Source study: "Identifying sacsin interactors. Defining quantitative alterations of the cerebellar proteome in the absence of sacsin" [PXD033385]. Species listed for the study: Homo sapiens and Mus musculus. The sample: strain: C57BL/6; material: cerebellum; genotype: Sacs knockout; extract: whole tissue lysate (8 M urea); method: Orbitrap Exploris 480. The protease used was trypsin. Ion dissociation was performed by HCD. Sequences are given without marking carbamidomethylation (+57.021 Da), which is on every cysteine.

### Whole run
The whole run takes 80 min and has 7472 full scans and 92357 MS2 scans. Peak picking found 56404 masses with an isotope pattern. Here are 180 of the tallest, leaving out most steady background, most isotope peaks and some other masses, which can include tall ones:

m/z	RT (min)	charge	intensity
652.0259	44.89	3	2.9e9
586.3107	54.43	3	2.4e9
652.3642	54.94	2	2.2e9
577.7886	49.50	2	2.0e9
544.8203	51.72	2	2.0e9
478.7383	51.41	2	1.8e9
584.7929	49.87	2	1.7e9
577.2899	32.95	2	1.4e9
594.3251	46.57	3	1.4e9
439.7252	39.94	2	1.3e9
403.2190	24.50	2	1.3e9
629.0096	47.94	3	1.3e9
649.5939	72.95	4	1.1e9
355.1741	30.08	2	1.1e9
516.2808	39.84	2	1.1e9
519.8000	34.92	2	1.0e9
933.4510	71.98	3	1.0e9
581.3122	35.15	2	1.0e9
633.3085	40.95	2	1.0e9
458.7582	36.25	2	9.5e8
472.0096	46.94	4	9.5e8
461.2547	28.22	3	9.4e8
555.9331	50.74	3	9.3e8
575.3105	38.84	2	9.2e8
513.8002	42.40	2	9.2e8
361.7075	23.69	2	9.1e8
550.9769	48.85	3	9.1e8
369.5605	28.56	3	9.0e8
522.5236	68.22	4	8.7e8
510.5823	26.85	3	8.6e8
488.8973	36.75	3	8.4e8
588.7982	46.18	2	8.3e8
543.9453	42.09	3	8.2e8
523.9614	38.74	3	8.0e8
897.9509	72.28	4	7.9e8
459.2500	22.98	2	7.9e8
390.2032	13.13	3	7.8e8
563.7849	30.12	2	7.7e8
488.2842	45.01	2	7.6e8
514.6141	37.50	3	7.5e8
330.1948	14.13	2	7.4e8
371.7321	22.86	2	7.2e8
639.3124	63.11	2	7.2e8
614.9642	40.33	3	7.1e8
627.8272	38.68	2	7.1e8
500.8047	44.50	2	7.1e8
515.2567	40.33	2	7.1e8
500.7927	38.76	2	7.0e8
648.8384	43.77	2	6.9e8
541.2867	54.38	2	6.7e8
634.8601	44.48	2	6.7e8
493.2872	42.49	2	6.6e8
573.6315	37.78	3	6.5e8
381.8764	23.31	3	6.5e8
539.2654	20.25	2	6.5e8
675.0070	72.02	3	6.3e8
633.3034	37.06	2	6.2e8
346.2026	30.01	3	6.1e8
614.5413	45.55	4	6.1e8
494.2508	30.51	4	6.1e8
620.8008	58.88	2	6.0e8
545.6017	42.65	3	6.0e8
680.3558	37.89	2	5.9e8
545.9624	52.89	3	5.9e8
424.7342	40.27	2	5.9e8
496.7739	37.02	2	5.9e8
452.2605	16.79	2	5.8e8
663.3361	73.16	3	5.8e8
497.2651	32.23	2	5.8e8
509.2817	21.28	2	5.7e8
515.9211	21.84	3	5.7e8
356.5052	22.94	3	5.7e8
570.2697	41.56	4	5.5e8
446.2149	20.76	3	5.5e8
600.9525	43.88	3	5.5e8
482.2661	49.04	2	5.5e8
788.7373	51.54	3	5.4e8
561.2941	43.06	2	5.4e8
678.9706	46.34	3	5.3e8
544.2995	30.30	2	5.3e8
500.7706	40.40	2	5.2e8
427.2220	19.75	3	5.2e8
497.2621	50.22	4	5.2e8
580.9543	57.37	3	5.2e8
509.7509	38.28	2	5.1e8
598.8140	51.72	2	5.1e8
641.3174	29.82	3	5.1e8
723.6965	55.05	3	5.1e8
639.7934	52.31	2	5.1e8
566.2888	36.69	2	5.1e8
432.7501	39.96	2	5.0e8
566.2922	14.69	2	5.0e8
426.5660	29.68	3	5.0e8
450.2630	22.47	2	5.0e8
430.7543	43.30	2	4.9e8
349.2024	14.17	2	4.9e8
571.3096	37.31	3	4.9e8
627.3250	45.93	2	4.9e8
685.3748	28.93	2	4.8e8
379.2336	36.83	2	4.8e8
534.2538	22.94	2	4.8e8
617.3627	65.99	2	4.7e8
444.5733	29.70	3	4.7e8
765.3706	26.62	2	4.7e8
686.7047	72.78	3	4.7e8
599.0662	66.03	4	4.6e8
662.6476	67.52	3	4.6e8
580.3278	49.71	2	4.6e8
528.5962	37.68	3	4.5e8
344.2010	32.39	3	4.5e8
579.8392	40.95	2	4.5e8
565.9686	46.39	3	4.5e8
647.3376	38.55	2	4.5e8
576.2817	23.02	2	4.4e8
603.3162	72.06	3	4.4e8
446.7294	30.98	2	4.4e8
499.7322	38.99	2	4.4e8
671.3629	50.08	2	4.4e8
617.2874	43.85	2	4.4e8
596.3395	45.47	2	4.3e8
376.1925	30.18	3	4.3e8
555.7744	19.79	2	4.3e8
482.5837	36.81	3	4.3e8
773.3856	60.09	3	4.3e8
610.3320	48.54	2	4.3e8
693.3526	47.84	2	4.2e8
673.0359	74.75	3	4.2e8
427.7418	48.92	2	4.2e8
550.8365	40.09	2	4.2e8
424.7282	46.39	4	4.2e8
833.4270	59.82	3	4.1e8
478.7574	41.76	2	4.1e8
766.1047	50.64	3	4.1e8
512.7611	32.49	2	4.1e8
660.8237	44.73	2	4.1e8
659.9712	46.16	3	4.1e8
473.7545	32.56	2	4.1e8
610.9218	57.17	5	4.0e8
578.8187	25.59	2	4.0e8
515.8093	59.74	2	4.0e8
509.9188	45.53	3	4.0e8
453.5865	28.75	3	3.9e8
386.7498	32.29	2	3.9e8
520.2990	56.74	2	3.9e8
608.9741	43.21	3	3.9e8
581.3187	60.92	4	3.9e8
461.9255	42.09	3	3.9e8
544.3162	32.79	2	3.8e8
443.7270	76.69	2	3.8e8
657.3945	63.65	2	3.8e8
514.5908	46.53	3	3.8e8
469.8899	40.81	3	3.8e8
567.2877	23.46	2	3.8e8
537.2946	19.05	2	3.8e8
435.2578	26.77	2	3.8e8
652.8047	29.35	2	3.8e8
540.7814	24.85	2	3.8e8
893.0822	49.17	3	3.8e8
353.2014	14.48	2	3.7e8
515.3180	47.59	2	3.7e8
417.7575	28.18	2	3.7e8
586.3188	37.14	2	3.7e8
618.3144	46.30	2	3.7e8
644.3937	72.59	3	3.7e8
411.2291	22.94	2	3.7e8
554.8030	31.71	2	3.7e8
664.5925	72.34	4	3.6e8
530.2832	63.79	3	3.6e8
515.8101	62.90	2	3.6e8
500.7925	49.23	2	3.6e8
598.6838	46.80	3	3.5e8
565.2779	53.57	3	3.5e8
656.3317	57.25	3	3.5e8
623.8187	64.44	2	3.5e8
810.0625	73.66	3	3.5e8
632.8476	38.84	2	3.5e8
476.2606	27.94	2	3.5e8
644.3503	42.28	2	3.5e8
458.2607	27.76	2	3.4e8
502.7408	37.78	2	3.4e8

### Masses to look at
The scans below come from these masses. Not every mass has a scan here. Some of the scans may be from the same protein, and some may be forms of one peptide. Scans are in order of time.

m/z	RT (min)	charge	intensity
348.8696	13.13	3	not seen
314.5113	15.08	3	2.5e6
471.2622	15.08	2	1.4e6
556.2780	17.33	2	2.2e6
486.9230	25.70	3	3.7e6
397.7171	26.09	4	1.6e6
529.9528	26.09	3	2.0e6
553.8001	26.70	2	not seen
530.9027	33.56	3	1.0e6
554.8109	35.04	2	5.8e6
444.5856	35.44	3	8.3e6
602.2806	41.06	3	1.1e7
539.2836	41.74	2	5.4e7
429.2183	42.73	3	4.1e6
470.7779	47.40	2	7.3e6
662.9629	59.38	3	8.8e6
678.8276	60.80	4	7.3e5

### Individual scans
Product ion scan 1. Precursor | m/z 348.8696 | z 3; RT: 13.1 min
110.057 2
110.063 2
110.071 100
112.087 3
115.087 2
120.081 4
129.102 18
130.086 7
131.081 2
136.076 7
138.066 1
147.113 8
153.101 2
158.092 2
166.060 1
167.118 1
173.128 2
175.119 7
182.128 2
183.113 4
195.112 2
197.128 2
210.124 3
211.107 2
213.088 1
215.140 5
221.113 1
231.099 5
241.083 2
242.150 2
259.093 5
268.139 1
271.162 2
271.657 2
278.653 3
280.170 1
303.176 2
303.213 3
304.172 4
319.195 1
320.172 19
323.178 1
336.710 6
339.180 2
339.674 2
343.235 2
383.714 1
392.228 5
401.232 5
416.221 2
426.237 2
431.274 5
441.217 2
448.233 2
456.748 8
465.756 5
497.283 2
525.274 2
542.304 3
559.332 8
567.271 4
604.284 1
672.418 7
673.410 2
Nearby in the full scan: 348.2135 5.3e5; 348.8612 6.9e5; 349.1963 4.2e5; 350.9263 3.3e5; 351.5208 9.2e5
Fragment assignments: 147.113 = y1+, 303.213 = y2+, 431.274 = y3+, 559.332 = y4+, 280.170 = y4++, 672.418 = y5+, 336.710 = y5++, 401.232 = y6++, 465.756 = y7++, 129.102 = y1-H2O+, 130.086 = y1-NH3+, 542.304 = y4-NH3+, 271.657 = y4-NH3++, 392.228 = y6-H2O++, 456.748 = y7-H2O++, 215.140 = a2+, 112.087 = R-NH3 immonium
Proposed peptide: IEELQQRK via the M+1 peak
Estimated confidence: 90%

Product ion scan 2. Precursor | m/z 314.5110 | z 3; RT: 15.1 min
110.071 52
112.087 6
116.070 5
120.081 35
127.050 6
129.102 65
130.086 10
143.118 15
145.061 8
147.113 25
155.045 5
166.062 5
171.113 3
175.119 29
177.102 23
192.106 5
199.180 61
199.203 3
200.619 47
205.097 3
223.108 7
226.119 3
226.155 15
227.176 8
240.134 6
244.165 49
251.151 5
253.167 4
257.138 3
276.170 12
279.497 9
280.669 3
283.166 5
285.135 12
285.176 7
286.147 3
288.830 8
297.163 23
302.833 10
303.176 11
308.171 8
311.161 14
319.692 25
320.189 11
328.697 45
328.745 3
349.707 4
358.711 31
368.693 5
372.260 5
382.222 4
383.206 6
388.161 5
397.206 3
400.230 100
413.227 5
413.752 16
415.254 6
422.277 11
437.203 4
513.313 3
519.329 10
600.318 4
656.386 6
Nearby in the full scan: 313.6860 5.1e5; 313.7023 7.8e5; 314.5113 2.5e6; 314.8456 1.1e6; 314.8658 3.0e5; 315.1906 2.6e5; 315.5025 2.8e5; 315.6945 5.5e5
Fragment assignments: 147.113 = y1+, 244.165 = y2+, 372.260 = y3+, 519.329 = y4+, 656.386 = y5+, 328.697 = y5++, 413.752 = y7++, 276.170 = y7+++, 129.102 = y1-H2O+, 130.086 = y1-NH3+, 226.155 = y2-H2O+, 155.045 = b2-H2O+, 145.061 = a2+, 308.171 = int GIH, 413.227 = int HFK, 110.071 = H immonium, 120.081 = F immonium
Proposed peptide: DGIHFKPK
Estimated confidence: 99%

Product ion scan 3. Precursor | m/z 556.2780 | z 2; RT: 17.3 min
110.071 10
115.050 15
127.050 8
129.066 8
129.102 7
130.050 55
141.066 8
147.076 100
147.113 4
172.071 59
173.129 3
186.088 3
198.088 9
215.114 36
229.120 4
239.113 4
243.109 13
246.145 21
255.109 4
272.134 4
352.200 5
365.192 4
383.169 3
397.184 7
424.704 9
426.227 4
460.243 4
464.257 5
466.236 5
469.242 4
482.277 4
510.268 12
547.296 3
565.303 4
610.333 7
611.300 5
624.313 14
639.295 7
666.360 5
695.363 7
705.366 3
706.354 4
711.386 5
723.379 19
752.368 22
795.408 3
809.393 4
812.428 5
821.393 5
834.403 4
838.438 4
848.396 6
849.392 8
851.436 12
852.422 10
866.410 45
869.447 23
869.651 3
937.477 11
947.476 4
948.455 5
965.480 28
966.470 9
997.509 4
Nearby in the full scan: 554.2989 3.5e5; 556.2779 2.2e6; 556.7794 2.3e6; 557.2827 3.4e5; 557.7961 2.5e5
Fragment assignments: 147.076 = y1+, 246.145 = y2+, 610.333 = y5+, 997.509 = y9+, 752.368 = b7+, 866.410 = b8+, 965.480 = b9+, 129.066 = y1-H2O+, 130.050 = y1-NH3+, 229.120 = y2-NH3+, 397.184 = b4-H2O+, 848.396 = b8-H2O+, 849.392 = b8-NH3+, 424.704 = b8-H2O++, 947.476 = b9-H2O+, 948.455 = b9-NH3+, 365.192 = int HLN, 110.071 = H immonium
Proposed peptide: NKGDSHLNVQ
Estimated confidence: 95%

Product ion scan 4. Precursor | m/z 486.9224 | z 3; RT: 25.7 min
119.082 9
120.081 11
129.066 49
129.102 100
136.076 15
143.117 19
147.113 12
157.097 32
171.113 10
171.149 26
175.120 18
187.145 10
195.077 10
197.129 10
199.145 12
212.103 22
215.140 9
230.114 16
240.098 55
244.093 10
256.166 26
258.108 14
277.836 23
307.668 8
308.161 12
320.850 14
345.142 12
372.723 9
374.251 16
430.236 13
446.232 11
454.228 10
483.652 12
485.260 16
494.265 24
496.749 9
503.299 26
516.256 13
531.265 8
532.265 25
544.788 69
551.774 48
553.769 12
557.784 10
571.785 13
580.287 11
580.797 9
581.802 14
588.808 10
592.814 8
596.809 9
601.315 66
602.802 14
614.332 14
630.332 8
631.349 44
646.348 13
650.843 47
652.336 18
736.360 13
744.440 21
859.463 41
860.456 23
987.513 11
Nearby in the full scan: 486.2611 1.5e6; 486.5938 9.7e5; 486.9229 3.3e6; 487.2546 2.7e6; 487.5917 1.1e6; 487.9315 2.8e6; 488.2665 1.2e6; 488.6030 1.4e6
Fragment assignments: 147.113 = y1+, 374.251 = y3+, 503.299 = y4+, 631.349 = y5+, 744.440 = y6+, 372.723 = y6++, 859.463 = y7+, 430.236 = y7++, 987.513 = y8+, 494.265 = y8++, 544.788 = y9++, 258.108 = b2+, 129.102 = y1-H2O+, 614.332 = y5-NH3+, 307.668 = y5-NH3++, 485.260 = y8-H2O++, 592.814 = y10-NH3++, 240.098 = b2-H2O+, 454.228 = b4-H2O+, 230.114 = a2+, 345.142 = int TQD
Proposed peptide: EQLTQDLQEARK
Estimated confidence: 99%

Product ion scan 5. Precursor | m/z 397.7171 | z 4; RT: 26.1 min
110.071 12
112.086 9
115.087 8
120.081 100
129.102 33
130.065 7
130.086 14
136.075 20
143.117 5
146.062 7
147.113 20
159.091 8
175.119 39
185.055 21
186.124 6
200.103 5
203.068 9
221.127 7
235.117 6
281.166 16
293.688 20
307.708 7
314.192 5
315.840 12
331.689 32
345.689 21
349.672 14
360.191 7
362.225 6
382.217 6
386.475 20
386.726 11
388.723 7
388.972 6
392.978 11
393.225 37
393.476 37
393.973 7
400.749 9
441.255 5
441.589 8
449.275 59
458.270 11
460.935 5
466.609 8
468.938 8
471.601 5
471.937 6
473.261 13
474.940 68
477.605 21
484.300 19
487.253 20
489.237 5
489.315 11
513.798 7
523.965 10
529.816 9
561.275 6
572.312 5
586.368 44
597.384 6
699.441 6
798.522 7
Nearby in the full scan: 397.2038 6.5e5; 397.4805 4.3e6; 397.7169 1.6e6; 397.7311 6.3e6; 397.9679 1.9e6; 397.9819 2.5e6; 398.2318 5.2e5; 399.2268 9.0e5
Fragment assignments: 147.113 = y1+, 489.315 = y4+, 586.368 = y5+, 293.688 = y5++, 798.522 = y7+, 129.102 = y1-H2O+, 130.086 = y1-NH3+, 203.068 = a2+, 112.086 = R-NH3 immonium, 136.075 = Y immonium
Proposed peptide: DDNGKPYVLPSVRK
Estimated confidence: 90%

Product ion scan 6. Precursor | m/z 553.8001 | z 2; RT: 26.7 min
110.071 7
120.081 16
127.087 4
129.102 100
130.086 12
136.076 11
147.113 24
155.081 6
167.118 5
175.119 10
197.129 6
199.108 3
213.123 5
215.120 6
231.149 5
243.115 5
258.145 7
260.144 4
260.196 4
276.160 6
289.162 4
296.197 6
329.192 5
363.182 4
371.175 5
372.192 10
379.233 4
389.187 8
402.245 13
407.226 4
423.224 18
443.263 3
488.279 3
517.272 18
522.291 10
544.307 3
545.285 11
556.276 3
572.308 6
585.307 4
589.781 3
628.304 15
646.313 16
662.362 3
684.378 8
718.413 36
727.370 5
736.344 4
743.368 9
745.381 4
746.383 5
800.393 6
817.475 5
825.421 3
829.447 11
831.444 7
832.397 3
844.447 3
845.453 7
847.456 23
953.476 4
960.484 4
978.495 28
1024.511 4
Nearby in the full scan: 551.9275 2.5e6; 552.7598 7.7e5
Fragment assignments: 147.113 = y1+, 423.224 = y3+, 522.291 = y4+, 718.413 = y6+, 847.456 = y7+, 978.495 = y8+, 260.144 = b2+, 389.187 = b3+, 585.307 = b5+, 684.378 = b6+, 831.444 = b7+, 960.484 = b8+, 129.102 = y1-H2O+, 130.086 = y1-NH3+, 258.145 = y2-H2O+, 829.447 = y7-H2O+, 243.115 = b2-NH3+, 371.175 = b3-H2O+, 545.285 = precursor-NH3++, 197.129 = int PV, 296.197 = int PVV, 443.263 = int PVVF, 572.308 = int PVVFE, 120.081 = F immonium
Proposed peptide: KMEPVVFEK
Estimated confidence: 99%

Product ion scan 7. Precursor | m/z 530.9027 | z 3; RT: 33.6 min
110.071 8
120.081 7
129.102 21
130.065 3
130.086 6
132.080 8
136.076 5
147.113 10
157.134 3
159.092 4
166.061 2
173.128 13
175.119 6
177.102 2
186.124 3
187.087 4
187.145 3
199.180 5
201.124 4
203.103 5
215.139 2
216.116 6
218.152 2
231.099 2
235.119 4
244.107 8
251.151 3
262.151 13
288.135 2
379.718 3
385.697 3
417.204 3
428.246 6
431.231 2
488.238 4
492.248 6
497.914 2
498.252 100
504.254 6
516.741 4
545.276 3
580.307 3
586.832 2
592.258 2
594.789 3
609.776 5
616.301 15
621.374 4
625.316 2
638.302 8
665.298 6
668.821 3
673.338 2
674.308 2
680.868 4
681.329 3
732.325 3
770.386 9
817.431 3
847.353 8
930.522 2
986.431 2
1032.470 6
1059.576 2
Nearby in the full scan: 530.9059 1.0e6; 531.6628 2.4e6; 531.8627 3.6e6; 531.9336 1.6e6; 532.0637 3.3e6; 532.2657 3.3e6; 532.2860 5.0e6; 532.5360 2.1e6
Fragment assignments: 175.119 = y1+, 732.325 = y6+, 847.353 = y7+, 1032.470 = y9+, 516.741 = y9++, 609.776 = y10++, 244.107 = b2+, 665.298 = y11-H2O++, 216.116 = a2+, 159.092 = W immonium
Proposed peptide: GWEWGKDDNDNVR
Estimated confidence: 90%

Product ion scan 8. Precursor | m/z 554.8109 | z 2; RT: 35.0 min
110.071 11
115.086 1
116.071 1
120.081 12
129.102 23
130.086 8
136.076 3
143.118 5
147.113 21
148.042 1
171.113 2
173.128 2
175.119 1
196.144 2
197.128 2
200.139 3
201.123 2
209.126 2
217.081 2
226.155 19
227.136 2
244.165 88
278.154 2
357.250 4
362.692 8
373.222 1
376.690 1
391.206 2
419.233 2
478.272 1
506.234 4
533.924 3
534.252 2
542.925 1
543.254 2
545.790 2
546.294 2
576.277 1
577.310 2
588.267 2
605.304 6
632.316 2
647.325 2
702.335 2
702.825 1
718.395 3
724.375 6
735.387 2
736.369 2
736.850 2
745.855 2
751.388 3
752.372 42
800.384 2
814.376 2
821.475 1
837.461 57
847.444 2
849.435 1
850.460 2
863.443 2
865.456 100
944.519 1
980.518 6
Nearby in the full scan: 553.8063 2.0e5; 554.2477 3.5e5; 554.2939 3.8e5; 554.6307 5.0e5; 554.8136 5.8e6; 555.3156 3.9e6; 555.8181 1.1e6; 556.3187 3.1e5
Fragment assignments: 147.113 = y1+, 244.165 = y2+, 357.250 = y3+, 391.206 = b3+, 506.234 = b4+, 605.304 = b5+, 752.372 = b6+, 376.690 = b6++, 865.456 = b7+, 129.102 = y1-H2O+, 130.086 = y1-NH3+, 226.155 = y2-H2O+, 227.136 = y2-NH3+, 944.519 = y8-NH3+, 847.444 = b7-H2O+, 577.310 = a5+, 724.375 = a6+, 837.461 = a7+, 546.294 = precursor-NH3++, 120.081 = F immonium
Proposed peptide: FSRDVFLPK
Estimated confidence: 99%

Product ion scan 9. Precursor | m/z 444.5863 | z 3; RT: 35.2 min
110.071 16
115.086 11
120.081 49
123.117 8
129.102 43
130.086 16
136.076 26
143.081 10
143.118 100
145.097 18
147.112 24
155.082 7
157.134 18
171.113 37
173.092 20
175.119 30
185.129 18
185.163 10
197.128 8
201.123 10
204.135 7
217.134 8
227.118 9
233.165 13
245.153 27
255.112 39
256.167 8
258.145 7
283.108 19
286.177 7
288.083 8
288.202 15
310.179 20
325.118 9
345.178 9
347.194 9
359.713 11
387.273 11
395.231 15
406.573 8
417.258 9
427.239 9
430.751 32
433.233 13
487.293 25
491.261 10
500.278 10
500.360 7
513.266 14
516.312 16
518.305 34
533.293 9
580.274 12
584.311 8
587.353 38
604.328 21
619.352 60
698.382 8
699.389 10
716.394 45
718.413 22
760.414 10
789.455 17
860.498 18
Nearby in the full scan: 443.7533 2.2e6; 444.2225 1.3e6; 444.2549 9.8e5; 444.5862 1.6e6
Fragment assignments: 147.112 = y1+, 417.258 = y3+, 518.305 = y4+, 619.352 = y5+, 310.179 = y5++, 718.413 = y6+, 359.713 = y6++, 789.455 = y7+, 395.231 = y7++, 860.498 = y8+, 430.751 = y8++, 487.293 = y9++, 406.573 = y11+++, 129.102 = y1-H2O+, 130.086 = y1-NH3+, 584.311 = b11-H2O++, 256.167 = int LAA, 120.081 = F immonium
Proposed peptide: NPFLAAVTTNRK
Estimated confidence: 99%

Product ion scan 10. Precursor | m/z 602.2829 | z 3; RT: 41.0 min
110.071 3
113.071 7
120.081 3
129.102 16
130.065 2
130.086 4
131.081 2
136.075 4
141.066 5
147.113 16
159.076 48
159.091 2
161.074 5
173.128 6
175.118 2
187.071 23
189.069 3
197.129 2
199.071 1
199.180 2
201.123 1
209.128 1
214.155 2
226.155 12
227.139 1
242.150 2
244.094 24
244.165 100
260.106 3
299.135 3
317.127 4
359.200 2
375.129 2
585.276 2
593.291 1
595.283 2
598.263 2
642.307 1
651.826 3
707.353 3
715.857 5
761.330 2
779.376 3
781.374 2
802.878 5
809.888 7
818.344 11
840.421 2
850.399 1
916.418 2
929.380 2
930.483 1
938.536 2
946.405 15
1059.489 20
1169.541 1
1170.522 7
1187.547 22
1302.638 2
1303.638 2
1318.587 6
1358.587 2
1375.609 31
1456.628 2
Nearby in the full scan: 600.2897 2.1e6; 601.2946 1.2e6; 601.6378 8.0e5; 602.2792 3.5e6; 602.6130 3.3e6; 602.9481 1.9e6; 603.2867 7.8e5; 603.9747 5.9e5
Fragment assignments: 147.113 = y1+, 244.165 = y2+, 595.283 = y9++, 1302.638 = y10+, 651.826 = y10++, 715.857 = y11++, 781.374 = y12++, 809.888 = y13++, 187.071 = b2+, 244.094 = b3+, 375.129 = b4+, 129.102 = y1-H2O+, 130.086 = y1-NH3+, 226.155 = y2-H2O+, 227.139 = y2-NH3+, 707.353 = y11-NH3++, 598.263 = b6-H2O+, 946.405 = b9-H2O+, 159.076 = a2+, 161.074 = int GM-CO, 189.069 = int GM, 214.155 = int QL-CO, 242.150 = int QL, 260.106 = int MQ, 317.127 = int GMQ, 136.075 = Y immonium, 1303.638 = y10+ isotope
Proposed peptide: DAGMQLQGYRYYDPK
Estimated confidence: 99%

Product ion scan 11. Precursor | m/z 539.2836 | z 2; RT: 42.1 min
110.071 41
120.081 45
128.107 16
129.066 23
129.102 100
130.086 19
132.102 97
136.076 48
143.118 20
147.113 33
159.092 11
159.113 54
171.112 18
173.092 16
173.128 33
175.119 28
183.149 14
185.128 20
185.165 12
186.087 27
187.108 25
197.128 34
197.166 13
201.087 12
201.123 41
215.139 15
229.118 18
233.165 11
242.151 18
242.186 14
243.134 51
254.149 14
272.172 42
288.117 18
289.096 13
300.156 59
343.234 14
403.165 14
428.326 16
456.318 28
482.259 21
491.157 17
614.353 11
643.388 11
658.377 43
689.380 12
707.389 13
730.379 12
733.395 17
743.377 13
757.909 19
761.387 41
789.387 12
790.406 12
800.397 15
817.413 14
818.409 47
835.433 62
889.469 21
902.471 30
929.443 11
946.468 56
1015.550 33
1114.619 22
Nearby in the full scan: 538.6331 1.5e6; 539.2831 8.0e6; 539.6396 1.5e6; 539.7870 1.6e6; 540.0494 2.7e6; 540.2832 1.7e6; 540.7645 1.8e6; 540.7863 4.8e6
Fragment assignments: no assignments
Proposed peptide: not identified

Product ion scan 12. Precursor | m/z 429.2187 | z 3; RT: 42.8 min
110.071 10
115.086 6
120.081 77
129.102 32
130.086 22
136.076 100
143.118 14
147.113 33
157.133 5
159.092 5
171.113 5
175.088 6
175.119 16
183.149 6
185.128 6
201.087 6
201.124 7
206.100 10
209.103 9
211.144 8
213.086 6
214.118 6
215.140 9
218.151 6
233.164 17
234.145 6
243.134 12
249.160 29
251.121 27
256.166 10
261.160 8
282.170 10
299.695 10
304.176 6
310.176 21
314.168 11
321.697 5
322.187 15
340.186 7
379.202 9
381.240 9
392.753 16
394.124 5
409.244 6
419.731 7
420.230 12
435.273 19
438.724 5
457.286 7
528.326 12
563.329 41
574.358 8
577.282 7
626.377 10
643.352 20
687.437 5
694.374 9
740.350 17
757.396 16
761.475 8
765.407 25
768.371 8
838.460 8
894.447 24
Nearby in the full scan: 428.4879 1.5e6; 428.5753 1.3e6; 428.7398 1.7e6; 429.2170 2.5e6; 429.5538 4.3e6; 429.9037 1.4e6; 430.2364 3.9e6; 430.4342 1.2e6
Fragment assignments: 175.119 = y1+, 563.329 = y4+, 282.170 = y4++, 694.374 = y5+, 765.407 = y6+, 894.447 = y7+, 438.724 = y7-H2O++, 251.121 = a2+, 314.168 = int LEA, 120.081 = F immonium, 136.076 = Y immonium
Proposed peptide: MFLEAMPYKR
Estimated confidence: 99%
Probably mixed in: HALIIYDDLSK, charge 3, m/z 429.90; its peaks: 147.113 = y1+, 209.103 = b2+, 234.145 = y2+, 322.187 = b3+, 435.273 = b4+, 577.282 = y5+, 740.350 = y6+

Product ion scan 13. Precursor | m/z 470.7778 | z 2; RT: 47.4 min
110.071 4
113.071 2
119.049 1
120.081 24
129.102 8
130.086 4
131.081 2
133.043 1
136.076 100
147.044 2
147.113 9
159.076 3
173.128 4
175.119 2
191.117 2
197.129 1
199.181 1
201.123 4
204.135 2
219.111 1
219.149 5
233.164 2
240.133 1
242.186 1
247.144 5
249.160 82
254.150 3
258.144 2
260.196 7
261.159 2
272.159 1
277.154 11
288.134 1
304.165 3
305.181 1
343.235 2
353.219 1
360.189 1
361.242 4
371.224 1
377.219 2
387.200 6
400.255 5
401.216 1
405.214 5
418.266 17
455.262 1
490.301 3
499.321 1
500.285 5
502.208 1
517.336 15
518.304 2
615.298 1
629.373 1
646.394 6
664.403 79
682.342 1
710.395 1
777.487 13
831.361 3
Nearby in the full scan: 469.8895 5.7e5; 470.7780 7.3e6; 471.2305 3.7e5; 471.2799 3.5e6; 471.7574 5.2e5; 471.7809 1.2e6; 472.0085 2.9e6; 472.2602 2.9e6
Fragment assignments: 147.113 = y1+, 260.196 = y2+, 361.242 = y3+, 418.266 = y4+, 517.336 = y5+, 664.403 = y6+, 777.487 = y7+, 277.154 = b2+, 129.102 = y1-H2O+, 130.086 = y1-NH3+, 242.186 = y2-H2O+, 343.235 = y3-H2O+, 400.255 = y4-H2O+, 201.123 = y4-NH3++, 499.321 = y5-H2O+, 646.394 = y6-H2O+, 249.160 = a2+, 131.081 = int GT-CO, 159.076 = int GT, 219.149 = int FV-CO, 233.164 = int IF-CO, 240.133 = int VGT-H2O, 247.144 = int FV, 254.150 = int GTL-H2O, 258.144 = int VGT, 261.159 = int IF, 272.159 = int GTL, 304.165 = int FVG, 405.214 = int FVGT, 120.081 = F immonium, 136.076 = Y immonium
Proposed peptide: YIFVGTLK
Estimated confidence: 99%

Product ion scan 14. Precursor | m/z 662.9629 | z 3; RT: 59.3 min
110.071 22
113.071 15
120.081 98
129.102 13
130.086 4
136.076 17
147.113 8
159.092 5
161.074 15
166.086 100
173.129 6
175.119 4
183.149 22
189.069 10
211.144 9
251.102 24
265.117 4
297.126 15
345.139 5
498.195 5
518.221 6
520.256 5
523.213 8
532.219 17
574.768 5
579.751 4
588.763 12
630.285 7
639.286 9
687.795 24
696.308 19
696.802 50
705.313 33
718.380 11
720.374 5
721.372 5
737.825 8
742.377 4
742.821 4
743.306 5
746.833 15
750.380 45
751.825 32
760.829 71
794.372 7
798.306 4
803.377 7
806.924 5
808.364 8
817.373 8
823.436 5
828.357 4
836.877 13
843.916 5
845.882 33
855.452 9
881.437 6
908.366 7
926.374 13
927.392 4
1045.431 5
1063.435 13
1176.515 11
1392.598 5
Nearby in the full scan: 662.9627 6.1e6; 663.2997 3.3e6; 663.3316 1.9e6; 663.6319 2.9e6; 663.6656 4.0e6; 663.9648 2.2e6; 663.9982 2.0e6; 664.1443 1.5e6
Fragment assignments: 166.086 = y1+, 297.126 = y2+, 498.195 = b5+, 798.306 = b7+, 926.374 = b8+, 1063.435 = b9+, 532.219 = b9++, 1176.515 = b10+, 588.763 = b10++, 639.286 = b11++, 1392.598 = b12+, 696.802 = b12++, 760.829 = b13++, 817.373 = b14++, 845.882 = b15++, 908.366 = b8-H2O+, 1045.431 = b9-H2O+, 523.213 = b9-H2O++, 579.751 = b10-H2O++, 630.285 = b11-H2O++, 687.795 = b12-H2O++, 751.825 = b13-H2O++, 808.364 = b14-H2O++, 836.877 = b15-H2O++, 161.074 = int GM-CO, 189.069 = int GM, 345.139 = int TDQ, 110.071 = H immonium, 120.081 = F immonium, 159.092 = W immonium
Proposed peptide: EGSSHNWQHITDQIGMF
Estimated confidence: 99%

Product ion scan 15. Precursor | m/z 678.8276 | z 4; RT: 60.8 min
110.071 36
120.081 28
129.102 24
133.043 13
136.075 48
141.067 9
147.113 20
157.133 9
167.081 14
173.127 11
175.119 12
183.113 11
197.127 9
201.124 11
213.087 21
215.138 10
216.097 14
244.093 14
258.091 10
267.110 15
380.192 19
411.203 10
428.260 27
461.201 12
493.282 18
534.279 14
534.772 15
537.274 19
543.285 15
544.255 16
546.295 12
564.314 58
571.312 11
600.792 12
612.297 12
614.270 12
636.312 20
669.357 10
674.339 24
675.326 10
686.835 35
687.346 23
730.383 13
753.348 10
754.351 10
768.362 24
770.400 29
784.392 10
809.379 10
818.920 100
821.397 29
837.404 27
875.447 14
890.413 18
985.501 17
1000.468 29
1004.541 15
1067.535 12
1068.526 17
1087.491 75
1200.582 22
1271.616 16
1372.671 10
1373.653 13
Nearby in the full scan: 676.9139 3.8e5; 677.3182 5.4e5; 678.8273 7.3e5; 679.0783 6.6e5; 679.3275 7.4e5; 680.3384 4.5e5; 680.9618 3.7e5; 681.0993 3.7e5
Fragment assignments: 175.119 = y1+, 537.274 = y4+, 674.339 = y5+, 837.404 = y6+, 1000.468 = y7+, 1087.491 = y8+, 544.255 = y8++, 1200.582 = y9+, 600.792 = y9++, 1271.616 = y10+, 636.312 = y10++, 1372.671 = y11+, 686.835 = y11++, 768.362 = y12++, 267.110 = b2+, 380.192 = b3+, 493.282 = b4+, 564.314 = b5+, 821.397 = b7+, 411.203 = b7++, 546.295 = b5-H2O+, 173.127 = int IS-CO, 183.113 = int IS-H2O, 201.124 = int IS, 216.097 = int SQ, 244.093 = int NE, 258.091 = int PC, 110.071 = H immonium, 120.081 = F immonium, 133.043 = C(cam) immonium, 136.075 = Y immonium
Proposed peptide: EHLLAPCLNEYTAISYYHSQFR
Estimated confidence: 98%

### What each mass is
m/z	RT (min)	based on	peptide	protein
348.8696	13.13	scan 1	IEELQQRK via the M+1 peak	Gripap1
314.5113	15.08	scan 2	DGIHFKPK	L1cam
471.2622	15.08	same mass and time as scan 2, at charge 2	DGIHFKPK	L1cam
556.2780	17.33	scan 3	NKGDSHLNVQ	Mtdh
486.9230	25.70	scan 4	EQLTQDLQEARK	Gripap1
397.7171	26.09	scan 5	DDNGKPYVLPSVRK	Got2
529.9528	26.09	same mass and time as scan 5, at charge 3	DDNGKPYVLPSVRK	Got2
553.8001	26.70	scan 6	KMEPVVFEK	Smap2
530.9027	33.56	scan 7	GWEWGKDDNDNVR	Otud7b
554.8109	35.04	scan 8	FSRDVFLPK	Got2
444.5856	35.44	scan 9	NPFLAAVTTNRK	Por
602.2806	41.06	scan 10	DAGMQLQGYRYYDPK	Got2
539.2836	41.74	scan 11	unassigned	-
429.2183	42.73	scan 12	MFLEAMPYKR	Rabgef1
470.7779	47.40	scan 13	YIFVGTLK	Otud7b
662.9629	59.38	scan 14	EGSSHNWQHITDQIGMF	Got2
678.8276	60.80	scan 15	EHLLAPCLNEYTAISYYHSQFR	Fat2

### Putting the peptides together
- Scans 1 and 4: 2 peptides of GRIP1-associated protein 1 (Gripap1, Q8VD04). These scans cover residues 256-263 and 378-389 of its 806 residues.
- Scans 5, 8, 10 and 14: 4 peptides of Aspartate aminotransferase, mitochondrial (Got2, P05202). These scans cover residues 69-82, 151-159, 171-185 and 365-381 of its 430 residues.
- Scans 7 and 13: 2 peptides of OTU domain-containing protein 7B (Otud7b, B2RUR8). These scans cover residues 398-410 and 610-617 of its 840 residues.